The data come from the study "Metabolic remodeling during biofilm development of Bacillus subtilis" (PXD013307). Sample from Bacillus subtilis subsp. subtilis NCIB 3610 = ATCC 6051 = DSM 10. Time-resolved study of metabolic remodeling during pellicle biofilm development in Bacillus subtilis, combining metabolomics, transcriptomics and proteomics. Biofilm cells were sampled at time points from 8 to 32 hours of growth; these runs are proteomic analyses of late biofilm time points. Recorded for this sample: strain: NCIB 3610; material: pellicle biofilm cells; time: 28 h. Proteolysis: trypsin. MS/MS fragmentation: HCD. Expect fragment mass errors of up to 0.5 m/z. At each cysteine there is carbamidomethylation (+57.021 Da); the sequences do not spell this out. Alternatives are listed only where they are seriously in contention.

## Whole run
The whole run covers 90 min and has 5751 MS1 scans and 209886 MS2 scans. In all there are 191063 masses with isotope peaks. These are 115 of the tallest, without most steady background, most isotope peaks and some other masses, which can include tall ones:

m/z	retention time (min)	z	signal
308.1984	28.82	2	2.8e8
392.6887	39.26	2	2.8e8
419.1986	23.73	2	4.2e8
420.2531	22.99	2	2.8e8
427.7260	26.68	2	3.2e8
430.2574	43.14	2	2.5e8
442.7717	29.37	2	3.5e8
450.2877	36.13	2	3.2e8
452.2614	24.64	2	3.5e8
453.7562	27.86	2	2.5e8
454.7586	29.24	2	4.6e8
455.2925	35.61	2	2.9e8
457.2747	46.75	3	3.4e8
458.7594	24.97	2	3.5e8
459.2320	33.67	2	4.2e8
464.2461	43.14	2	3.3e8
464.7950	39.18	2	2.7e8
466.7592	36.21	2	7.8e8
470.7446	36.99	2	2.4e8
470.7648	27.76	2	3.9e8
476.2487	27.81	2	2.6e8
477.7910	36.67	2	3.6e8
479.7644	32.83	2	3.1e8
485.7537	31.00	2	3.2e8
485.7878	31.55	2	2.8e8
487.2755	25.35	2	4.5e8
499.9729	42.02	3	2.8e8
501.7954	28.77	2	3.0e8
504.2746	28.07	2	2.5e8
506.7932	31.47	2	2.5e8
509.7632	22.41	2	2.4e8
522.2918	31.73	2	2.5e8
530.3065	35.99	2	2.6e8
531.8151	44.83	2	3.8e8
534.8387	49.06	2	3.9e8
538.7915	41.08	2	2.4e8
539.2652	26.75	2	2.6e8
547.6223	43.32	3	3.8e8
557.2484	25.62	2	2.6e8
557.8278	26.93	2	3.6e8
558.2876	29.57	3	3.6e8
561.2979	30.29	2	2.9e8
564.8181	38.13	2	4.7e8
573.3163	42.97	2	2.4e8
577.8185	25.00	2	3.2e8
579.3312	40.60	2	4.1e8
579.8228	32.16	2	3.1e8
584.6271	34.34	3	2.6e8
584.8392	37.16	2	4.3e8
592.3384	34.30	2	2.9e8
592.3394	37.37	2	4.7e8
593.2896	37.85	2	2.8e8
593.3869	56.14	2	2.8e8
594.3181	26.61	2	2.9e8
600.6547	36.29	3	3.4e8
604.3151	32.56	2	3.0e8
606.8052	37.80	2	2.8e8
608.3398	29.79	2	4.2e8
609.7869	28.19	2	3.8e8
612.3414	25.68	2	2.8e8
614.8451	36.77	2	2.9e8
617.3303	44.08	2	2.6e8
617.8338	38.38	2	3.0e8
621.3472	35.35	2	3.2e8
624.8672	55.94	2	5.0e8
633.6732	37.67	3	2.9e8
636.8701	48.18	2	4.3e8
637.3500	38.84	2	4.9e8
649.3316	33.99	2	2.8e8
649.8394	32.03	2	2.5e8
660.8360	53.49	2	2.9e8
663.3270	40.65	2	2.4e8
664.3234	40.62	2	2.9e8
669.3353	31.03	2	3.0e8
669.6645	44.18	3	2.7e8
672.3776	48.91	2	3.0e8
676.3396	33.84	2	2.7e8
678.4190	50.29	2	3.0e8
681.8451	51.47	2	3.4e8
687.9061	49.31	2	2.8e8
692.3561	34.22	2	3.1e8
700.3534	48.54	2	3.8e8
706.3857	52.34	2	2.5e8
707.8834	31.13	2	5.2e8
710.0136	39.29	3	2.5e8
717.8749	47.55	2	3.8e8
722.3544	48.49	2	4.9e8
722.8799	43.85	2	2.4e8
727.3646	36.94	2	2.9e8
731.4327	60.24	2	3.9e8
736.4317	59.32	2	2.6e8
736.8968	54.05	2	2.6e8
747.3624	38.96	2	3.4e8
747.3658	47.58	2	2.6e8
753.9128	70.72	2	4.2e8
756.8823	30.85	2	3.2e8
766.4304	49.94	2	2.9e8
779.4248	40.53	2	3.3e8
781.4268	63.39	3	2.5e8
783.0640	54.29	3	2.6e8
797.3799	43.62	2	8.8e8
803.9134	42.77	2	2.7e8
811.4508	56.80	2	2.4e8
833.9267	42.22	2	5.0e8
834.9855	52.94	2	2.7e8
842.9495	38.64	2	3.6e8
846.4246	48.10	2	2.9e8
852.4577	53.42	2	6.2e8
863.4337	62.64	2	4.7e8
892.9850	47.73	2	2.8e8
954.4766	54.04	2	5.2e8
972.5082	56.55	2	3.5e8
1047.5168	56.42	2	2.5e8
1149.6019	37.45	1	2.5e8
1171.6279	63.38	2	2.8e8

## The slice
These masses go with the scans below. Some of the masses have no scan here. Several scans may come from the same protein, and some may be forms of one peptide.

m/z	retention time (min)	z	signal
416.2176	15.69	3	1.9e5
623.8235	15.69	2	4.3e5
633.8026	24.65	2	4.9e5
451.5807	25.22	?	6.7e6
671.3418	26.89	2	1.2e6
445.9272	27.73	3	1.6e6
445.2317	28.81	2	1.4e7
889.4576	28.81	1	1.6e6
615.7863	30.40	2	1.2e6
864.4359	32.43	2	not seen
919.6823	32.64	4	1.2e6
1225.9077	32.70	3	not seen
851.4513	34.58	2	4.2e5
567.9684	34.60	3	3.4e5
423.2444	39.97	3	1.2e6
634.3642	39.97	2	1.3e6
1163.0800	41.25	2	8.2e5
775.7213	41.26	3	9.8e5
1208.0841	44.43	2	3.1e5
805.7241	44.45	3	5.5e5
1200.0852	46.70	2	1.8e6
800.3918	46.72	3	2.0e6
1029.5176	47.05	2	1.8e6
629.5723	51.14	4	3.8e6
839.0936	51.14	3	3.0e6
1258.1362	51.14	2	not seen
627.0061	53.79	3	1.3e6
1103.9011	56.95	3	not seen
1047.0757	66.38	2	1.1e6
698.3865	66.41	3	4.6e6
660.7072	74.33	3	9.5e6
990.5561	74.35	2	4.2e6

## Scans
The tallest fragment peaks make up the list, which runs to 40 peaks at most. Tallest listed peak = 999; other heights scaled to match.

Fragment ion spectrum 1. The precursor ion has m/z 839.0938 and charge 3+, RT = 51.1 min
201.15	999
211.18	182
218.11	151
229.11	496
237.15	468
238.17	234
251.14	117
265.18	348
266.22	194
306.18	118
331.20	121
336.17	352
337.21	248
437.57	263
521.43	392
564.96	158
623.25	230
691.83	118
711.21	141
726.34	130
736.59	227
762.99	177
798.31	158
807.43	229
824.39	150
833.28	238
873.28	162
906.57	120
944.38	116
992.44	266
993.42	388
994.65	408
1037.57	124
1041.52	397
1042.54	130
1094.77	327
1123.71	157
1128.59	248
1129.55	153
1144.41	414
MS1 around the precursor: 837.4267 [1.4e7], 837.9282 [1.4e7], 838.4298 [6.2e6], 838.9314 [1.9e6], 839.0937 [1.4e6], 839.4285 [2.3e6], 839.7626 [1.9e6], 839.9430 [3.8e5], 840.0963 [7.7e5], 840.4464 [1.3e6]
Top hit: EVVDGGFHINTAFSPAHLYELAK
ID confidence: 99%
Peaks accounted for: a2 = 201.15, b2 = 229.11, y21^2 = 1144.41, y9 = 1041.52, y14^3 or y9^2 = 521.43, y20^2 = 1094.77, y10 = 1128.59, prec-H2O^3 = 833.28, y5 = 623.25, b2-H2O = 211.18, y21^3 = 762.99, y10^2 = 564.96, y10 M+1 = 1129.55, y2 = 218.11, y9 M+1 = 1042.54, y3 = 331.20, y16^2 = 906.57, y19^3 = 691.83, y8 = 944.38

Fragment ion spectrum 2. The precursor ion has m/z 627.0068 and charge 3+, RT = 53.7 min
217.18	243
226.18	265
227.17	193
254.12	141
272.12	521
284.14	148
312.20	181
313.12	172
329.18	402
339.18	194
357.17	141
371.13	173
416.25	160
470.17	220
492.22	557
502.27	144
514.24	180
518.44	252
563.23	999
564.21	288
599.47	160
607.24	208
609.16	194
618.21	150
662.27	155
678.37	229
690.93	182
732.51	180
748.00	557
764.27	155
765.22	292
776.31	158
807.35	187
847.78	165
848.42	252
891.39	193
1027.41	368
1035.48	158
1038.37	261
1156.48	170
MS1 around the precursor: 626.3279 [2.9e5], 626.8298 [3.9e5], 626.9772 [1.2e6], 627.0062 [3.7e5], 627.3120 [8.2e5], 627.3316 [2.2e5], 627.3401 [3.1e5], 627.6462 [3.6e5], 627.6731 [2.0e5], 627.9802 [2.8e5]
Top hit: none found

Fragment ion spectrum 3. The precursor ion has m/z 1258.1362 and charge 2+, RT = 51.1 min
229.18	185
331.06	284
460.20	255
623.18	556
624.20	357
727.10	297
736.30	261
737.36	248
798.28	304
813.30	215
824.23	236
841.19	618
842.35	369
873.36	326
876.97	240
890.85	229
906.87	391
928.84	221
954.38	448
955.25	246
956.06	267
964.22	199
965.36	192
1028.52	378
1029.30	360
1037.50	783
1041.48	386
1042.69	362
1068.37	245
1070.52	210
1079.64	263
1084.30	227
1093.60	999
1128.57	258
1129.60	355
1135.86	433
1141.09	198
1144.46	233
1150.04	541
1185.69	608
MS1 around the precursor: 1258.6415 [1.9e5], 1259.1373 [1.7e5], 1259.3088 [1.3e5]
The same neutral mass as scan 1, at another charge and at about the same time. Recurring here: scan 1's b2, y3, y5, y9, y10, y16^2 and y21^2.
Top hit: EVVDGGFHINTAFSPAHLYELAK
ID confidence: 99%
Peaks accounted for: y19^2 = 1037.50, b8 = 841.19, y5 = 623.18, b9 = 954.38, y16^2 = 906.87, y9 = 1041.48, b19^2 = 1028.52, b8 M+1 = 842.35, y7 = 873.36, y3 = 331.06, y6 = 736.30, y10 = 1128.57, y4 = 460.20, b9 M+1 = 955.25, b10 = 1068.37, b8-NH3 = 824.23, y21^2 = 1144.46, a8 = 813.30, b2 = 229.18

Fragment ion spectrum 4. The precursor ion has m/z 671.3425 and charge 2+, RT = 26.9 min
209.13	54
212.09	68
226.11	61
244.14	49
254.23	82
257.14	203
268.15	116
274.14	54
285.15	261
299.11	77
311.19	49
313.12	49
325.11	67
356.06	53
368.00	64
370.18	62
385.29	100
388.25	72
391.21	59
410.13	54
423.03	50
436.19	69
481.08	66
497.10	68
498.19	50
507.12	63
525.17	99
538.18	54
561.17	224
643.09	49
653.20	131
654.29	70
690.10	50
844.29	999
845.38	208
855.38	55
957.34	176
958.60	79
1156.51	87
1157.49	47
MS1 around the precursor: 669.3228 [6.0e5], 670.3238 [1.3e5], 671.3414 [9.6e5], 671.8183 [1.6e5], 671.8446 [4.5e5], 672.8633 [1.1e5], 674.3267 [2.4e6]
Top hit: GQAQLPADAVSER
ID confidence: 99%
Peaks accounted for: y8 = 844.29, y5 = 561.17, y8 M+1 = 845.38, b3 = 257.14, y9 = 957.34, b4 = 385.29, y11 = 1156.51, b5-NH3 = 481.08, b4-NH3 = 368.00, y3 = 391.21, y11 M+1 = 1157.49

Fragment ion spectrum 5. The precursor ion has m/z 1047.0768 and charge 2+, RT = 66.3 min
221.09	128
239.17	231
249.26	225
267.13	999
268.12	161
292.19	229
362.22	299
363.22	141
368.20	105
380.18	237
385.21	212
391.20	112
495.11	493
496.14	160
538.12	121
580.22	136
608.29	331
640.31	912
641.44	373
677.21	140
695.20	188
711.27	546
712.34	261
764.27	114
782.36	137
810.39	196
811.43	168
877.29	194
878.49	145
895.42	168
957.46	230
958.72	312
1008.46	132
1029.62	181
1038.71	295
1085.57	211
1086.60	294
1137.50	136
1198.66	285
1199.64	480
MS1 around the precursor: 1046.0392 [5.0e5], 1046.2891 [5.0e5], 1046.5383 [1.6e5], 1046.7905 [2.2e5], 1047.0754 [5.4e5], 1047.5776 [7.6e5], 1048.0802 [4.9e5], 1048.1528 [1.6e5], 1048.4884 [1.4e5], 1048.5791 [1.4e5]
Top hit: HELDLSSILQFVAPGTPLR
ID confidence: 99%
Peaks accounted for: b2 = 267.13, y6 = 640.31, y7 = 711.27, b4 = 495.11, y6 M+1 = 641.44, b5 = 608.29, b3-H2O = 362.22, y11 = 1198.66, y7 M+1 = 712.34, b3 = 380.18, a2 = 239.17, y9 = 957.46, y3 = 385.21, y10 = 1085.57, y8 = 810.39, b6 = 695.20, b8 = 895.42, b4 M+1 = 496.14, b6-H2O = 677.21, b7 = 782.36, a5 = 580.22, b9 = 1008.46, b7-H2O = 764.27, y3-NH3 = 368.20

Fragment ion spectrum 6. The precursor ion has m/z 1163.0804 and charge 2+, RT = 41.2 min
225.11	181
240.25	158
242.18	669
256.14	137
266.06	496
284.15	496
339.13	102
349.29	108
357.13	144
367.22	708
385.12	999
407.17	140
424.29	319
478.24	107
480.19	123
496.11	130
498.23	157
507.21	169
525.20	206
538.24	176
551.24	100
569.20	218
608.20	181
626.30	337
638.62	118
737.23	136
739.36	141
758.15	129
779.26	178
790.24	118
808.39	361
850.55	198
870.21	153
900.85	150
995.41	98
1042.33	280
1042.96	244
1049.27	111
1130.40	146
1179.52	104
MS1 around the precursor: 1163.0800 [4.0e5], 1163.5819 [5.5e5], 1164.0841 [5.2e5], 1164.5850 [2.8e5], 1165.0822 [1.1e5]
Top hit: IQPSVTPSPAAPPSTDQLMMEK
ID confidence: 99%
Peaks accounted for: b2 = 242.18, b6 = 626.30, b5 = 525.20, y16^2 = 850.55, b6-H2O = 608.20, b2-NH3 = 225.11, y6 = 779.26, y4 = 538.24, b5-H2O = 507.21, y17^2 = 900.85, y3 = 407.17, y10 = 1179.52, b3 = 339.13, y8 = 995.41

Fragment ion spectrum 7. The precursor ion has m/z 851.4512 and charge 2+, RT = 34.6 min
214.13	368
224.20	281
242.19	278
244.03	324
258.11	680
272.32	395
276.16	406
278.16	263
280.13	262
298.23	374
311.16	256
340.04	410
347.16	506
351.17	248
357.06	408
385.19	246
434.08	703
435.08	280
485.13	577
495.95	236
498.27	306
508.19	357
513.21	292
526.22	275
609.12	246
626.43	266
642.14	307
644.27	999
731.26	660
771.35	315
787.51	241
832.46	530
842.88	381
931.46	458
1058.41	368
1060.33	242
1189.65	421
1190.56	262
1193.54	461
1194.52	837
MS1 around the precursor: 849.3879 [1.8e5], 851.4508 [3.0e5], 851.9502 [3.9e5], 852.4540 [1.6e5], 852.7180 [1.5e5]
Top hit: KIDGVEEVTSPLSAEK
ID confidence: 99%
Peaks accounted for: y6 = 644.27, y4 = 434.08, y7 = 731.26, y8 = 832.46, y3 = 347.16, y9 = 931.46, y11 = 1189.65, b3-NH3 = 340.04, b3 = 357.06, y2 = 276.16, b10 = 1058.41, a2 = 214.13, b7 = 771.35, b6 = 642.14, b5 = 513.21, b2-H2O = 224.20, y4 M+1 = 435.08, b2 = 242.19, y11 M+1 = 1190.56, y10 = 1060.33, y15^2 = 787.51, b5-NH3 = 495.95

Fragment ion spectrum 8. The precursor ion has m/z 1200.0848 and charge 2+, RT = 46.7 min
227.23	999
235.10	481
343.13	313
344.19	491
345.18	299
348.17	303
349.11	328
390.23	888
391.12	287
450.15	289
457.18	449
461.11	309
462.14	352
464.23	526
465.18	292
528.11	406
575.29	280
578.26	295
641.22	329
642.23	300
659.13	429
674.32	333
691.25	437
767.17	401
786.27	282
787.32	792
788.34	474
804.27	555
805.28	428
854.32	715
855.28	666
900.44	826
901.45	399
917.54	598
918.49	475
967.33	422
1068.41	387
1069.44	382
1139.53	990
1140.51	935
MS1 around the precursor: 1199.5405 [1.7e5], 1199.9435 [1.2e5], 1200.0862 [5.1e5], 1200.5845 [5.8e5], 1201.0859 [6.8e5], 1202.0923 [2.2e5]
Top hit: ILYANTQLMPDATISSSETGMR
ID confidence: 99%
Peaks accounted for: b2 = 227.23, y11 = 1139.53, b3 = 390.23, b8-NH3 = 900.44, b7-NH3 = 787.32, y8 = 854.32, b8 = 917.54, b7 = 804.27, y4 = 464.23, b7-NH3 M+1 = 788.34, y9 = 967.33, y7 = 767.17, b8-NH3 M+1 = 901.45, y10 = 1068.41, b4 = 461.11, b3 M+1 = 391.12, b7-H2O = 786.27, b5 = 575.29

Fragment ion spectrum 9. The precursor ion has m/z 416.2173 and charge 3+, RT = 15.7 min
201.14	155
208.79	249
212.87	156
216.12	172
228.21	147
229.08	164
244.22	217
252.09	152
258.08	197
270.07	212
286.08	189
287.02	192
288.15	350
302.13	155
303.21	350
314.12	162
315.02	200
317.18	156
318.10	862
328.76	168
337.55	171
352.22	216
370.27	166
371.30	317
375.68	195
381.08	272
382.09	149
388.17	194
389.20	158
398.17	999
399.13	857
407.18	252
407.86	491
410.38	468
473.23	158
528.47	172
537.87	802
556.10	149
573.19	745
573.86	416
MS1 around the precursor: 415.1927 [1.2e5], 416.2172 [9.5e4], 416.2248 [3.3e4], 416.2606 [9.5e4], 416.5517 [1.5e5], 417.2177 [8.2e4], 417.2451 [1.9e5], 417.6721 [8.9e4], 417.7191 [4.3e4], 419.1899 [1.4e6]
Top hit: TAERDEELKR
ID confidence: 90%
Peaks accounted for: y8^2 = 537.87, b5 or y9^2 = 573.19, prec-H2O^3 = 410.38, y2 = 303.21, b3 = 302.13

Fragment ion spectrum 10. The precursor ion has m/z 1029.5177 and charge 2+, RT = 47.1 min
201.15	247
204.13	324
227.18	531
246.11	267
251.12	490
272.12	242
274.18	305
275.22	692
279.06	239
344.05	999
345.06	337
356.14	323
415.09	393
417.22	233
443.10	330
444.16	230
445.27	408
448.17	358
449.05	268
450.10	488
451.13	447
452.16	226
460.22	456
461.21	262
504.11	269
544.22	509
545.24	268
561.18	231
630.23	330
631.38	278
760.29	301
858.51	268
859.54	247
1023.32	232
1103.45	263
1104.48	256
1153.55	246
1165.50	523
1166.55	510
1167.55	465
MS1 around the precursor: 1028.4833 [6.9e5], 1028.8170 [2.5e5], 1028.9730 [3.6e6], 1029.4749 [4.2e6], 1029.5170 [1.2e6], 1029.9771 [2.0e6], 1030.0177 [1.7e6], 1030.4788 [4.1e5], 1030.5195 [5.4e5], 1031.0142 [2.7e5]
Top hit: IIEASAEELDEVEGIGEVR
ID confidence: 90%
Peaks accounted for: b2 = 227.18, y4 = 460.22, y6 = 630.23, b3 = 356.14, y2 = 274.18, y8 = 858.51

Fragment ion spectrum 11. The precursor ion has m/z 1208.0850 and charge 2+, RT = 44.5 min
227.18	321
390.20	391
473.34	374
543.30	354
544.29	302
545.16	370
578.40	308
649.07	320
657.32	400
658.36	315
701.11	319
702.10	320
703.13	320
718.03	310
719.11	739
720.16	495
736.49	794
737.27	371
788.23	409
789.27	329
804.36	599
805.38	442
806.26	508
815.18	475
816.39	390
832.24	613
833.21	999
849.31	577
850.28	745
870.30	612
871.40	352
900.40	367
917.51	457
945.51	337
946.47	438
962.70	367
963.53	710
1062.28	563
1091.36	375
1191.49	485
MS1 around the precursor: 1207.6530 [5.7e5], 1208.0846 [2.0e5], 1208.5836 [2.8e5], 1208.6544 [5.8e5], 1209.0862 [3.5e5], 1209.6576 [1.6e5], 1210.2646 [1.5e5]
Against scan 8, the neutral mass is about 16.00 Da heavier. Recurring here: scan 8's b2, b3, b7 and b8. Shifted by that mass: scan 8's y8 to 870.30.
Top hit: ILYANTQLMPDATISSSETGM[Oxidation]R
ID confidence: 85%
Peaks accounted for: y8 = 870.30, b7 = 804.36, y15^2 = 806.26, b8 = 917.51, b3 = 390.20, b8-NH3 = 900.40, y8 M+1 = 871.40, b2 = 227.18, y11^2 = 578.40

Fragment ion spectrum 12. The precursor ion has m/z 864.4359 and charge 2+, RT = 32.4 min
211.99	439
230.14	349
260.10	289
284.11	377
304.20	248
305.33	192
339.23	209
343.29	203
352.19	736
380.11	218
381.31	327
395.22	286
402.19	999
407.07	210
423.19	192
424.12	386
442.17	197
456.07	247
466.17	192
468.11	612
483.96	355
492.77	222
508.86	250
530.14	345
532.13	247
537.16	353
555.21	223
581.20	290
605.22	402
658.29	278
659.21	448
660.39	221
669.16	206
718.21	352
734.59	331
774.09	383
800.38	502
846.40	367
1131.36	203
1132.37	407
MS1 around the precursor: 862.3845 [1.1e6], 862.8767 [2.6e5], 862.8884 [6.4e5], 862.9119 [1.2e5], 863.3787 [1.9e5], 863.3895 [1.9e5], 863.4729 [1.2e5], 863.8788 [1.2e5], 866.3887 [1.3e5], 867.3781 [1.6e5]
Top hit: VDHVDSVMTITQPTGK
ID confidence: 90%
Peaks accounted for: y4 = 402.19, b3 = 352.19, y5 = 530.14, b9^2 = 492.77, b8^2 = 442.17, a4 or y8^2 = 423.19

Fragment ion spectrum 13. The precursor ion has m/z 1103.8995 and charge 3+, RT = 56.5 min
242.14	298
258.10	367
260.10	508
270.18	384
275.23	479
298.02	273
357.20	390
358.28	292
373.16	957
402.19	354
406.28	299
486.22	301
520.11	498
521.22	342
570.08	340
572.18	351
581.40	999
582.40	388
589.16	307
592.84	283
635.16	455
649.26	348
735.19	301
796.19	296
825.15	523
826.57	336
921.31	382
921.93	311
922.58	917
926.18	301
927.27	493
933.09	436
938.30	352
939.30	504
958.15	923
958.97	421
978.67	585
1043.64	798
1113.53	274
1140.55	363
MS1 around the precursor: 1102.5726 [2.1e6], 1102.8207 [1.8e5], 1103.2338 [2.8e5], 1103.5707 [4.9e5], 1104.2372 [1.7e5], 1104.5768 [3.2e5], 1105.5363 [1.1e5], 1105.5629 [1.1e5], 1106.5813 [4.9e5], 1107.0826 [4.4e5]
Top hit: no confident match

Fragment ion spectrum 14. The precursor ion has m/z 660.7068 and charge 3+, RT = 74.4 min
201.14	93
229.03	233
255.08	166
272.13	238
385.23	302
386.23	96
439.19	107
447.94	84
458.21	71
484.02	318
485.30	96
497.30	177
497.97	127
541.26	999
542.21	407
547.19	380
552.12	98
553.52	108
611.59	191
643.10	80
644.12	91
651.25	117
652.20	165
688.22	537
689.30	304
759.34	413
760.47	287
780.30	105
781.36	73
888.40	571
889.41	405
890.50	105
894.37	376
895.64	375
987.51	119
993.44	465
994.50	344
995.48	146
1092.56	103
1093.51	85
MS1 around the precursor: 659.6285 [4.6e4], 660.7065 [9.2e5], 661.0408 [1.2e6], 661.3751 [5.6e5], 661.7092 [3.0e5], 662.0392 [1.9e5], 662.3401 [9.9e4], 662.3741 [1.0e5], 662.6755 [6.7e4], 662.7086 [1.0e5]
Top hit: LPMPIVENVVEAFGVLPR
ID confidence: 99%
Peaks accounted for: y5 = 541.26, y8 = 888.40, y6 = 688.22, b9 = 993.44, y7 = 759.34, y5 M+1 = 542.21, y8 M+1 = 889.41, b10^2 = 547.19, b8 = 894.37, b9 M+1 = 994.50, y6 M+1 = 689.30, y3 = 385.23, y2 = 272.13, b11^2 = 611.59, b9^2 = 497.30, y2-NH3 = 255.08, y9 = 987.51, b6 = 651.25, b4 = 439.19, b7 = 780.30, b10 = 1092.56, b5 = 552.12, y9-H2O^2 = 485.30, y3 M+1 = 386.23, b10 M+1 = 1093.51

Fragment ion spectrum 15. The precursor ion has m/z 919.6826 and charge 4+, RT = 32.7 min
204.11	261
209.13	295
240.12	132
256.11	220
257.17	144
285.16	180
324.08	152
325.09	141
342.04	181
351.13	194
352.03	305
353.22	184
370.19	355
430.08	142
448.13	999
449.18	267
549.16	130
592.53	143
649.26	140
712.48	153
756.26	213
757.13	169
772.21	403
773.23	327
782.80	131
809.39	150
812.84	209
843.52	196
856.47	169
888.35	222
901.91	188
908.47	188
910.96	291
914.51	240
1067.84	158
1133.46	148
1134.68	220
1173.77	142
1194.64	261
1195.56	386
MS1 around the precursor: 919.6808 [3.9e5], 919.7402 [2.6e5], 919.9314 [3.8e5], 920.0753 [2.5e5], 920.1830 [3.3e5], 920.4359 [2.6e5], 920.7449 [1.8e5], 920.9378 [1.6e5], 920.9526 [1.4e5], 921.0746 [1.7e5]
Top hit: ISLDKDENEIEHHNEENSLVEQETAPVGQESR
ID confidence: 60%
Peaks accounted for: y7 = 772.21, y21^2 = 1195.56, y8 = 843.52, b18^2 = 1067.84, b12^2 = 712.48, b20^2 = 1173.77, b20^3 = 782.80

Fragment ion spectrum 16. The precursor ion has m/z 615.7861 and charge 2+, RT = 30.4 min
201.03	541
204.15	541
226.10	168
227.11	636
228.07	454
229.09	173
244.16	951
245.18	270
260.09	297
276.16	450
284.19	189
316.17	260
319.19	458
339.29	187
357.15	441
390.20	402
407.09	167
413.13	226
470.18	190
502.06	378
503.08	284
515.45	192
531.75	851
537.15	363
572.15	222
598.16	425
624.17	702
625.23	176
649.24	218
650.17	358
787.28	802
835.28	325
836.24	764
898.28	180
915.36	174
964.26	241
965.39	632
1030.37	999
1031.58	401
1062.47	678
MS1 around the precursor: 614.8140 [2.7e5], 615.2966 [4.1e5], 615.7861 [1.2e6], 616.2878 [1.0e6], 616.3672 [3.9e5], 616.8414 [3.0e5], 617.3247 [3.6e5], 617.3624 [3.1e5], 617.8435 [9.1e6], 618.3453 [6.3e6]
Top hit: SIDQYSFADGK
ID confidence: 99%
Peaks accounted for: y9 = 1030.37, y7 = 787.28, y6 = 624.17, y2 = 204.15, b2 = 201.03, y3 = 319.19, y4 = 390.20, y5 = 537.15, y5-H2O^2 = 260.09, b3 = 316.17, y10^2 = 572.15, y8-NH3 = 898.28, y6 M+1 = 625.23, y8 = 915.36

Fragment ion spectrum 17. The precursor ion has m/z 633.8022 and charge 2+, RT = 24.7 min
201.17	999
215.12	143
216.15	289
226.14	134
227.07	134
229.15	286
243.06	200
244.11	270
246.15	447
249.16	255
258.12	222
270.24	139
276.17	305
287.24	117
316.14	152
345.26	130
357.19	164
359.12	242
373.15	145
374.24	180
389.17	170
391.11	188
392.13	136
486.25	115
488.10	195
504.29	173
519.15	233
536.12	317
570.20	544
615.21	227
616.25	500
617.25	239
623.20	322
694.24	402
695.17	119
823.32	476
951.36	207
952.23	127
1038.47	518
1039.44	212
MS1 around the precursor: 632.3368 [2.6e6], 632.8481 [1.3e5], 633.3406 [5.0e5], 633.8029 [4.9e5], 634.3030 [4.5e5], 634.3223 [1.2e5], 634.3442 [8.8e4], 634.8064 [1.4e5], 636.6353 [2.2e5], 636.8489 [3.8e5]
Top hit: DISGAEASPYTR
ID confidence: 99%
Peaks accounted for: a2 = 201.17, y10 = 1038.47, y7 = 823.32, y6 = 694.24, y5 = 623.20, y4 = 536.12, y2 = 276.17, b2 = 229.15, y4-NH3 = 519.15, y2-H2O = 258.12, y10 M+1 = 1039.44, y9 = 951.36, b3 = 316.14, b4 = 373.15, y9 M+1 = 952.23, y6 M+1 = 695.17

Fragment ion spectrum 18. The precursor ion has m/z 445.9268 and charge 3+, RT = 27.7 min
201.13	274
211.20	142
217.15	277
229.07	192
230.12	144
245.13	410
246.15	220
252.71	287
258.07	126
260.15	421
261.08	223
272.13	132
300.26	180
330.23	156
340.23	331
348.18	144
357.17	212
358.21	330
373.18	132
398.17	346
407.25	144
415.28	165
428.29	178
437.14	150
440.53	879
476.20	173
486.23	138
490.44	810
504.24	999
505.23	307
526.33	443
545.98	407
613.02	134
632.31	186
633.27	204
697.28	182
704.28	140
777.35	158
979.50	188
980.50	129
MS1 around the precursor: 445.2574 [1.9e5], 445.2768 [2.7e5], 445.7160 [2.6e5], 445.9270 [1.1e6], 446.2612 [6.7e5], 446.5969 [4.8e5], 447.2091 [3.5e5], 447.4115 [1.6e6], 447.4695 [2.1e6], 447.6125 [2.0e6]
Top hit: KVEPSYKPFLK
ID confidence: 99%
Peaks accounted for: y4 = 504.24, y8^2 = 490.44, y2 = 260.15, y6^2 = 398.17, y4 M+1 = 505.23, y4^2 = 252.71, b3 = 357.17, y8 = 979.50, y5 = 632.31, b4-NH3 = 437.14, y3 = 407.25, b6 = 704.28, y4-H2O = 486.23, y8 M+1 = 980.50

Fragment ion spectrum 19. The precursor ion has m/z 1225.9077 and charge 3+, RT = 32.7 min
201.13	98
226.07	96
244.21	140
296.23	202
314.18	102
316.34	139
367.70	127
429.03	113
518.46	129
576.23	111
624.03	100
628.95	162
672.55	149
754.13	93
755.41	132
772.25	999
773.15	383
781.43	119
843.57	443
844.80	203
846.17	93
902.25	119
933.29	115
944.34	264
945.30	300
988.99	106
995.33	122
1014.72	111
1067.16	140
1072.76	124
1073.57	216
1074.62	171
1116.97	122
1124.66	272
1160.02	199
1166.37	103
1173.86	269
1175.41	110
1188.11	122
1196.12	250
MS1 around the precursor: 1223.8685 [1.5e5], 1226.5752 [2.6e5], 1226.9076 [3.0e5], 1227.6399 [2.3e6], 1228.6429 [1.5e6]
Top hit: ISLDKDENEIEHHNEENSLVEQETAPVGQESR
ID confidence: 90%
Peaks accounted for: y7 = 772.25, y8 = 843.57, y7 M+1 = 773.15, b24^3 = 945.30, b20^2 = 1173.86, y9 = 944.34, y10 = 1073.57, b3-H2O = 296.23, y10 M+1 = 1074.62, b6 = 672.55, y2-H2O = 244.21, y7-NH3 = 755.41, y5 = 576.23, b3 = 314.18, b2 = 201.13

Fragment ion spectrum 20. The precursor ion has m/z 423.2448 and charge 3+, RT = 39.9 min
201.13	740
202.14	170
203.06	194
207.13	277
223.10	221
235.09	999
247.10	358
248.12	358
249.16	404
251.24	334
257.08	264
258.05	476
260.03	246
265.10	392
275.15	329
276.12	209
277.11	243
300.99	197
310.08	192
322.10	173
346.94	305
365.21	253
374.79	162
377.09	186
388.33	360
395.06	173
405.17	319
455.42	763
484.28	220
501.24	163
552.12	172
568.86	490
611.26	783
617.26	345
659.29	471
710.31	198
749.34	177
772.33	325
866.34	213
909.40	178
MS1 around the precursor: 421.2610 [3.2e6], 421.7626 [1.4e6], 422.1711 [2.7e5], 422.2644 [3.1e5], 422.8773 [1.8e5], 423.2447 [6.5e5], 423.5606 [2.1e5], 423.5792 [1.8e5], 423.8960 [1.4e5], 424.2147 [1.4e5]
Top hit: MNIHISALIQK
ID confidence: 99%
Peaks accounted for: y8^2 = 455.42, y10^2 = 568.86, y6 = 659.29, y3 = 388.33, y4^2 = 251.24, y2 = 275.15, y7 = 772.33, y2-H2O = 257.08, y4-NH3 = 484.28, y8 = 909.40, b7-H2O = 749.34, y4 = 501.24

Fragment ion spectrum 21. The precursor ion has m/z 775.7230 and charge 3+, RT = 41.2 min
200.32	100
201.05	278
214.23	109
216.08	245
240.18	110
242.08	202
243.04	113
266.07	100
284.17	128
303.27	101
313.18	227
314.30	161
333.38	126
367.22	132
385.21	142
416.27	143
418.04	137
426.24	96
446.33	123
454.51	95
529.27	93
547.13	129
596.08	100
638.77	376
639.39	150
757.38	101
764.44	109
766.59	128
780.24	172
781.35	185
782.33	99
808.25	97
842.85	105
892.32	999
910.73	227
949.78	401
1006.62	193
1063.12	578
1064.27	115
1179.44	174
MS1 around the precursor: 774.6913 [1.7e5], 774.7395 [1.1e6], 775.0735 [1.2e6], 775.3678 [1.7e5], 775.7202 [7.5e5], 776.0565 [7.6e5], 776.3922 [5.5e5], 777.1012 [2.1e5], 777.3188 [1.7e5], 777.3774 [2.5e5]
Top hit: IQPSVTPSPAAPPSTDQLMMEK
ID confidence: 60%
Peaks accounted for: y17-H2O^2 or y17-NH3^2 = 892.32, y11^2 = 638.77, b2 = 242.08, y10 = 1179.44, a2 = 214.23, b4 = 426.24

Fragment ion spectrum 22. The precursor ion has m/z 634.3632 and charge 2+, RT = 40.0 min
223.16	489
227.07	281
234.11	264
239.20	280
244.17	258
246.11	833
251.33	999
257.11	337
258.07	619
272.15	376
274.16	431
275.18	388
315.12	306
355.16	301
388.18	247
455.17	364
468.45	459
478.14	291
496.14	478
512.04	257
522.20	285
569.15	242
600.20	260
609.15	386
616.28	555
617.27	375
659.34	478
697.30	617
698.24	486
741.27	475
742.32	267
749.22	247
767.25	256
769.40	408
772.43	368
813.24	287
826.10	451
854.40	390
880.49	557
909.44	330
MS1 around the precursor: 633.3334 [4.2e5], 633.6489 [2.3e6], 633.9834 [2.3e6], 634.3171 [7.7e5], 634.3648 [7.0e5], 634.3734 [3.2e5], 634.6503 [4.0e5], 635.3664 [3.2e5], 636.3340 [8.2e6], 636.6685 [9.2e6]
Same neutral mass as scan 20, in a different charge state and at about the same time. Recurring here: scan 20's y3, y6, y7, y8, y8^2 and y10^2.
Top hit: MNIHISALIQK
ID confidence: 99%
Peaks accounted for: b2 = 246.11, b8 = 880.49, y6 = 659.34, b4 = 496.14, b5 = 609.15, y7 = 772.43, y8^2 = 455.17, y2-H2O = 257.11, y8 = 909.44, b4-H2O = 478.14, y9^2 = 512.04, b7 = 767.25, y3 = 388.18, b7-H2O = 749.22, y10^2 = 569.15

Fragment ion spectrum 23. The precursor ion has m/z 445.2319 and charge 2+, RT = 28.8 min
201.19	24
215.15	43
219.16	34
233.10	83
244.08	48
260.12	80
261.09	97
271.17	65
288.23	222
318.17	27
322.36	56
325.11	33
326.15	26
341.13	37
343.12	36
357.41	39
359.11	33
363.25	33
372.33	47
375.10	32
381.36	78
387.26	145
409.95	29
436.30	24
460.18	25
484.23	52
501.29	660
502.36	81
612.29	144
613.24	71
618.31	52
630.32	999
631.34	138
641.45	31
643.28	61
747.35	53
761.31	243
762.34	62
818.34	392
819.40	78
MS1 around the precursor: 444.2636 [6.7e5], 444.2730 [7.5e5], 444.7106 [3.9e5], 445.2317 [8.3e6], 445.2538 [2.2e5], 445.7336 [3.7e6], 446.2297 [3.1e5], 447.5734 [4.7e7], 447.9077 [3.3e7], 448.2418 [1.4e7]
Top hit: AGMENVLR
ID confidence: 99%
Peaks accounted for: y5 = 630.32, y4 = 501.29, y7 = 818.34, y6 = 761.31, y2 = 288.23, y3 = 387.26, y5-H2O = 612.29, y5 M+1 = 631.34, y4 M+1 = 502.36, b3 = 260.12, y7 M+1 = 819.40, y6^2 = 381.36, y2-NH3 = 271.17, y6 M+1 = 762.34, y4-NH3 = 484.23, prec-H2O^2 = 436.30

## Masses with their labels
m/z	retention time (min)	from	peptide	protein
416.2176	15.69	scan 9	TAERDEELKR	ywdI
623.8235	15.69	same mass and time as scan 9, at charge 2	TAERDEELKR	ywdI
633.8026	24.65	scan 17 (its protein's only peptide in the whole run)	DISGAEASPYTR	yuiF (rests on one peptide)
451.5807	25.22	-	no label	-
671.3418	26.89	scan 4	GQAQLPADAVSER	ydgH
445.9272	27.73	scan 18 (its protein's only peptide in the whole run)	KVEPSYKPFLK	ylbG (rests on one peptide)
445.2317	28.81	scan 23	AGMENVLR	disA
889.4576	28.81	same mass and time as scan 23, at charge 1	AGMENVLR	disA
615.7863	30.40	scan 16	SIDQYSFADGK	ydgH
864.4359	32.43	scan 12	VDHVDSVMTITQPTGK	ydgH
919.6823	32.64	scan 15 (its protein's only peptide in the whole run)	ISLDKDENEIEHHNEENSLVEQETAPVGQESR (uncertain)	ywnG, if the peptide is right (rests on one peptide)
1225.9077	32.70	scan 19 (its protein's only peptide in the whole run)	ISLDKDENEIEHHNEENSLVEQETAPVGQESR	ywnG (rests on one peptide)
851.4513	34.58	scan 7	KIDGVEEVTSPLSAEK	ydgH
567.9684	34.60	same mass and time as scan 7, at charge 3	KIDGVEEVTSPLSAEK	ydgH
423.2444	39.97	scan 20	MNIHISALIQK	ywdI
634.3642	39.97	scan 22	MNIHISALIQK	ywdI
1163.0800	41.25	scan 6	IQPSVTPSPAAPPSTDQLMMEK	ywdI
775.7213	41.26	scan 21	IQPSVTPSPAAPPSTDQLMMEK (uncertain)	ywdI, if the peptide is right
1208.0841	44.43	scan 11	ILYANTQLMPDATISSSETGM[Oxidation]R	disA
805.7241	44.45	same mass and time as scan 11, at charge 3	ILYANTQLMPDATISSSETGM[Oxidation]R	disA
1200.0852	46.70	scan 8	ILYANTQLMPDATISSSETGMR	disA
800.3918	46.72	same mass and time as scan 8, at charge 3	ILYANTQLMPDATISSSETGMR	disA
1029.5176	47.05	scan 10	IIEASAEELDEVEGIGEVR	disA
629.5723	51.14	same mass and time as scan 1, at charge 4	EVVDGGFHINTAFSPAHLYELAK	disA
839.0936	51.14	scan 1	EVVDGGFHINTAFSPAHLYELAK	disA
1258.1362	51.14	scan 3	EVVDGGFHINTAFSPAHLYELAK	disA
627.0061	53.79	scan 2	no label	-
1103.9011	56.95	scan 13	no label	-
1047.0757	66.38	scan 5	HELDLSSILQFVAPGTPLR	disA
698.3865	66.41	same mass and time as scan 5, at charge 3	HELDLSSILQFVAPGTPLR	disA
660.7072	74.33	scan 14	LPMPIVENVVEAFGVLPR	disA
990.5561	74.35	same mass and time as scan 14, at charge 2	LPMPIVENVVEAFGVLPR	disA

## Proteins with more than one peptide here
- Scans 1, 3, 5, 8, 10, 11, 14 and 23: 6 peptides of DNA integrity scanning protein DisA (disA, P37573). These scans cover residues 10-36, 53-75, 89-110 and 303-339 of its 360 residues.
- Scans 4, 7, 12 and 16: 4 peptides of Putative membrane protein YdgH (ydgH, P96706). These scans cover residues 37-49, 91-106, 441-456 and 640-650 of its 885 residues.
- Scans 6, 9, 20 and 22: 3 peptides of Uncharacterized protein YwdI (ywdI, P39617). These scans cover residues 1-11, 21-30 and 54-75 of its 105 residues. Scan 21 may belong here too.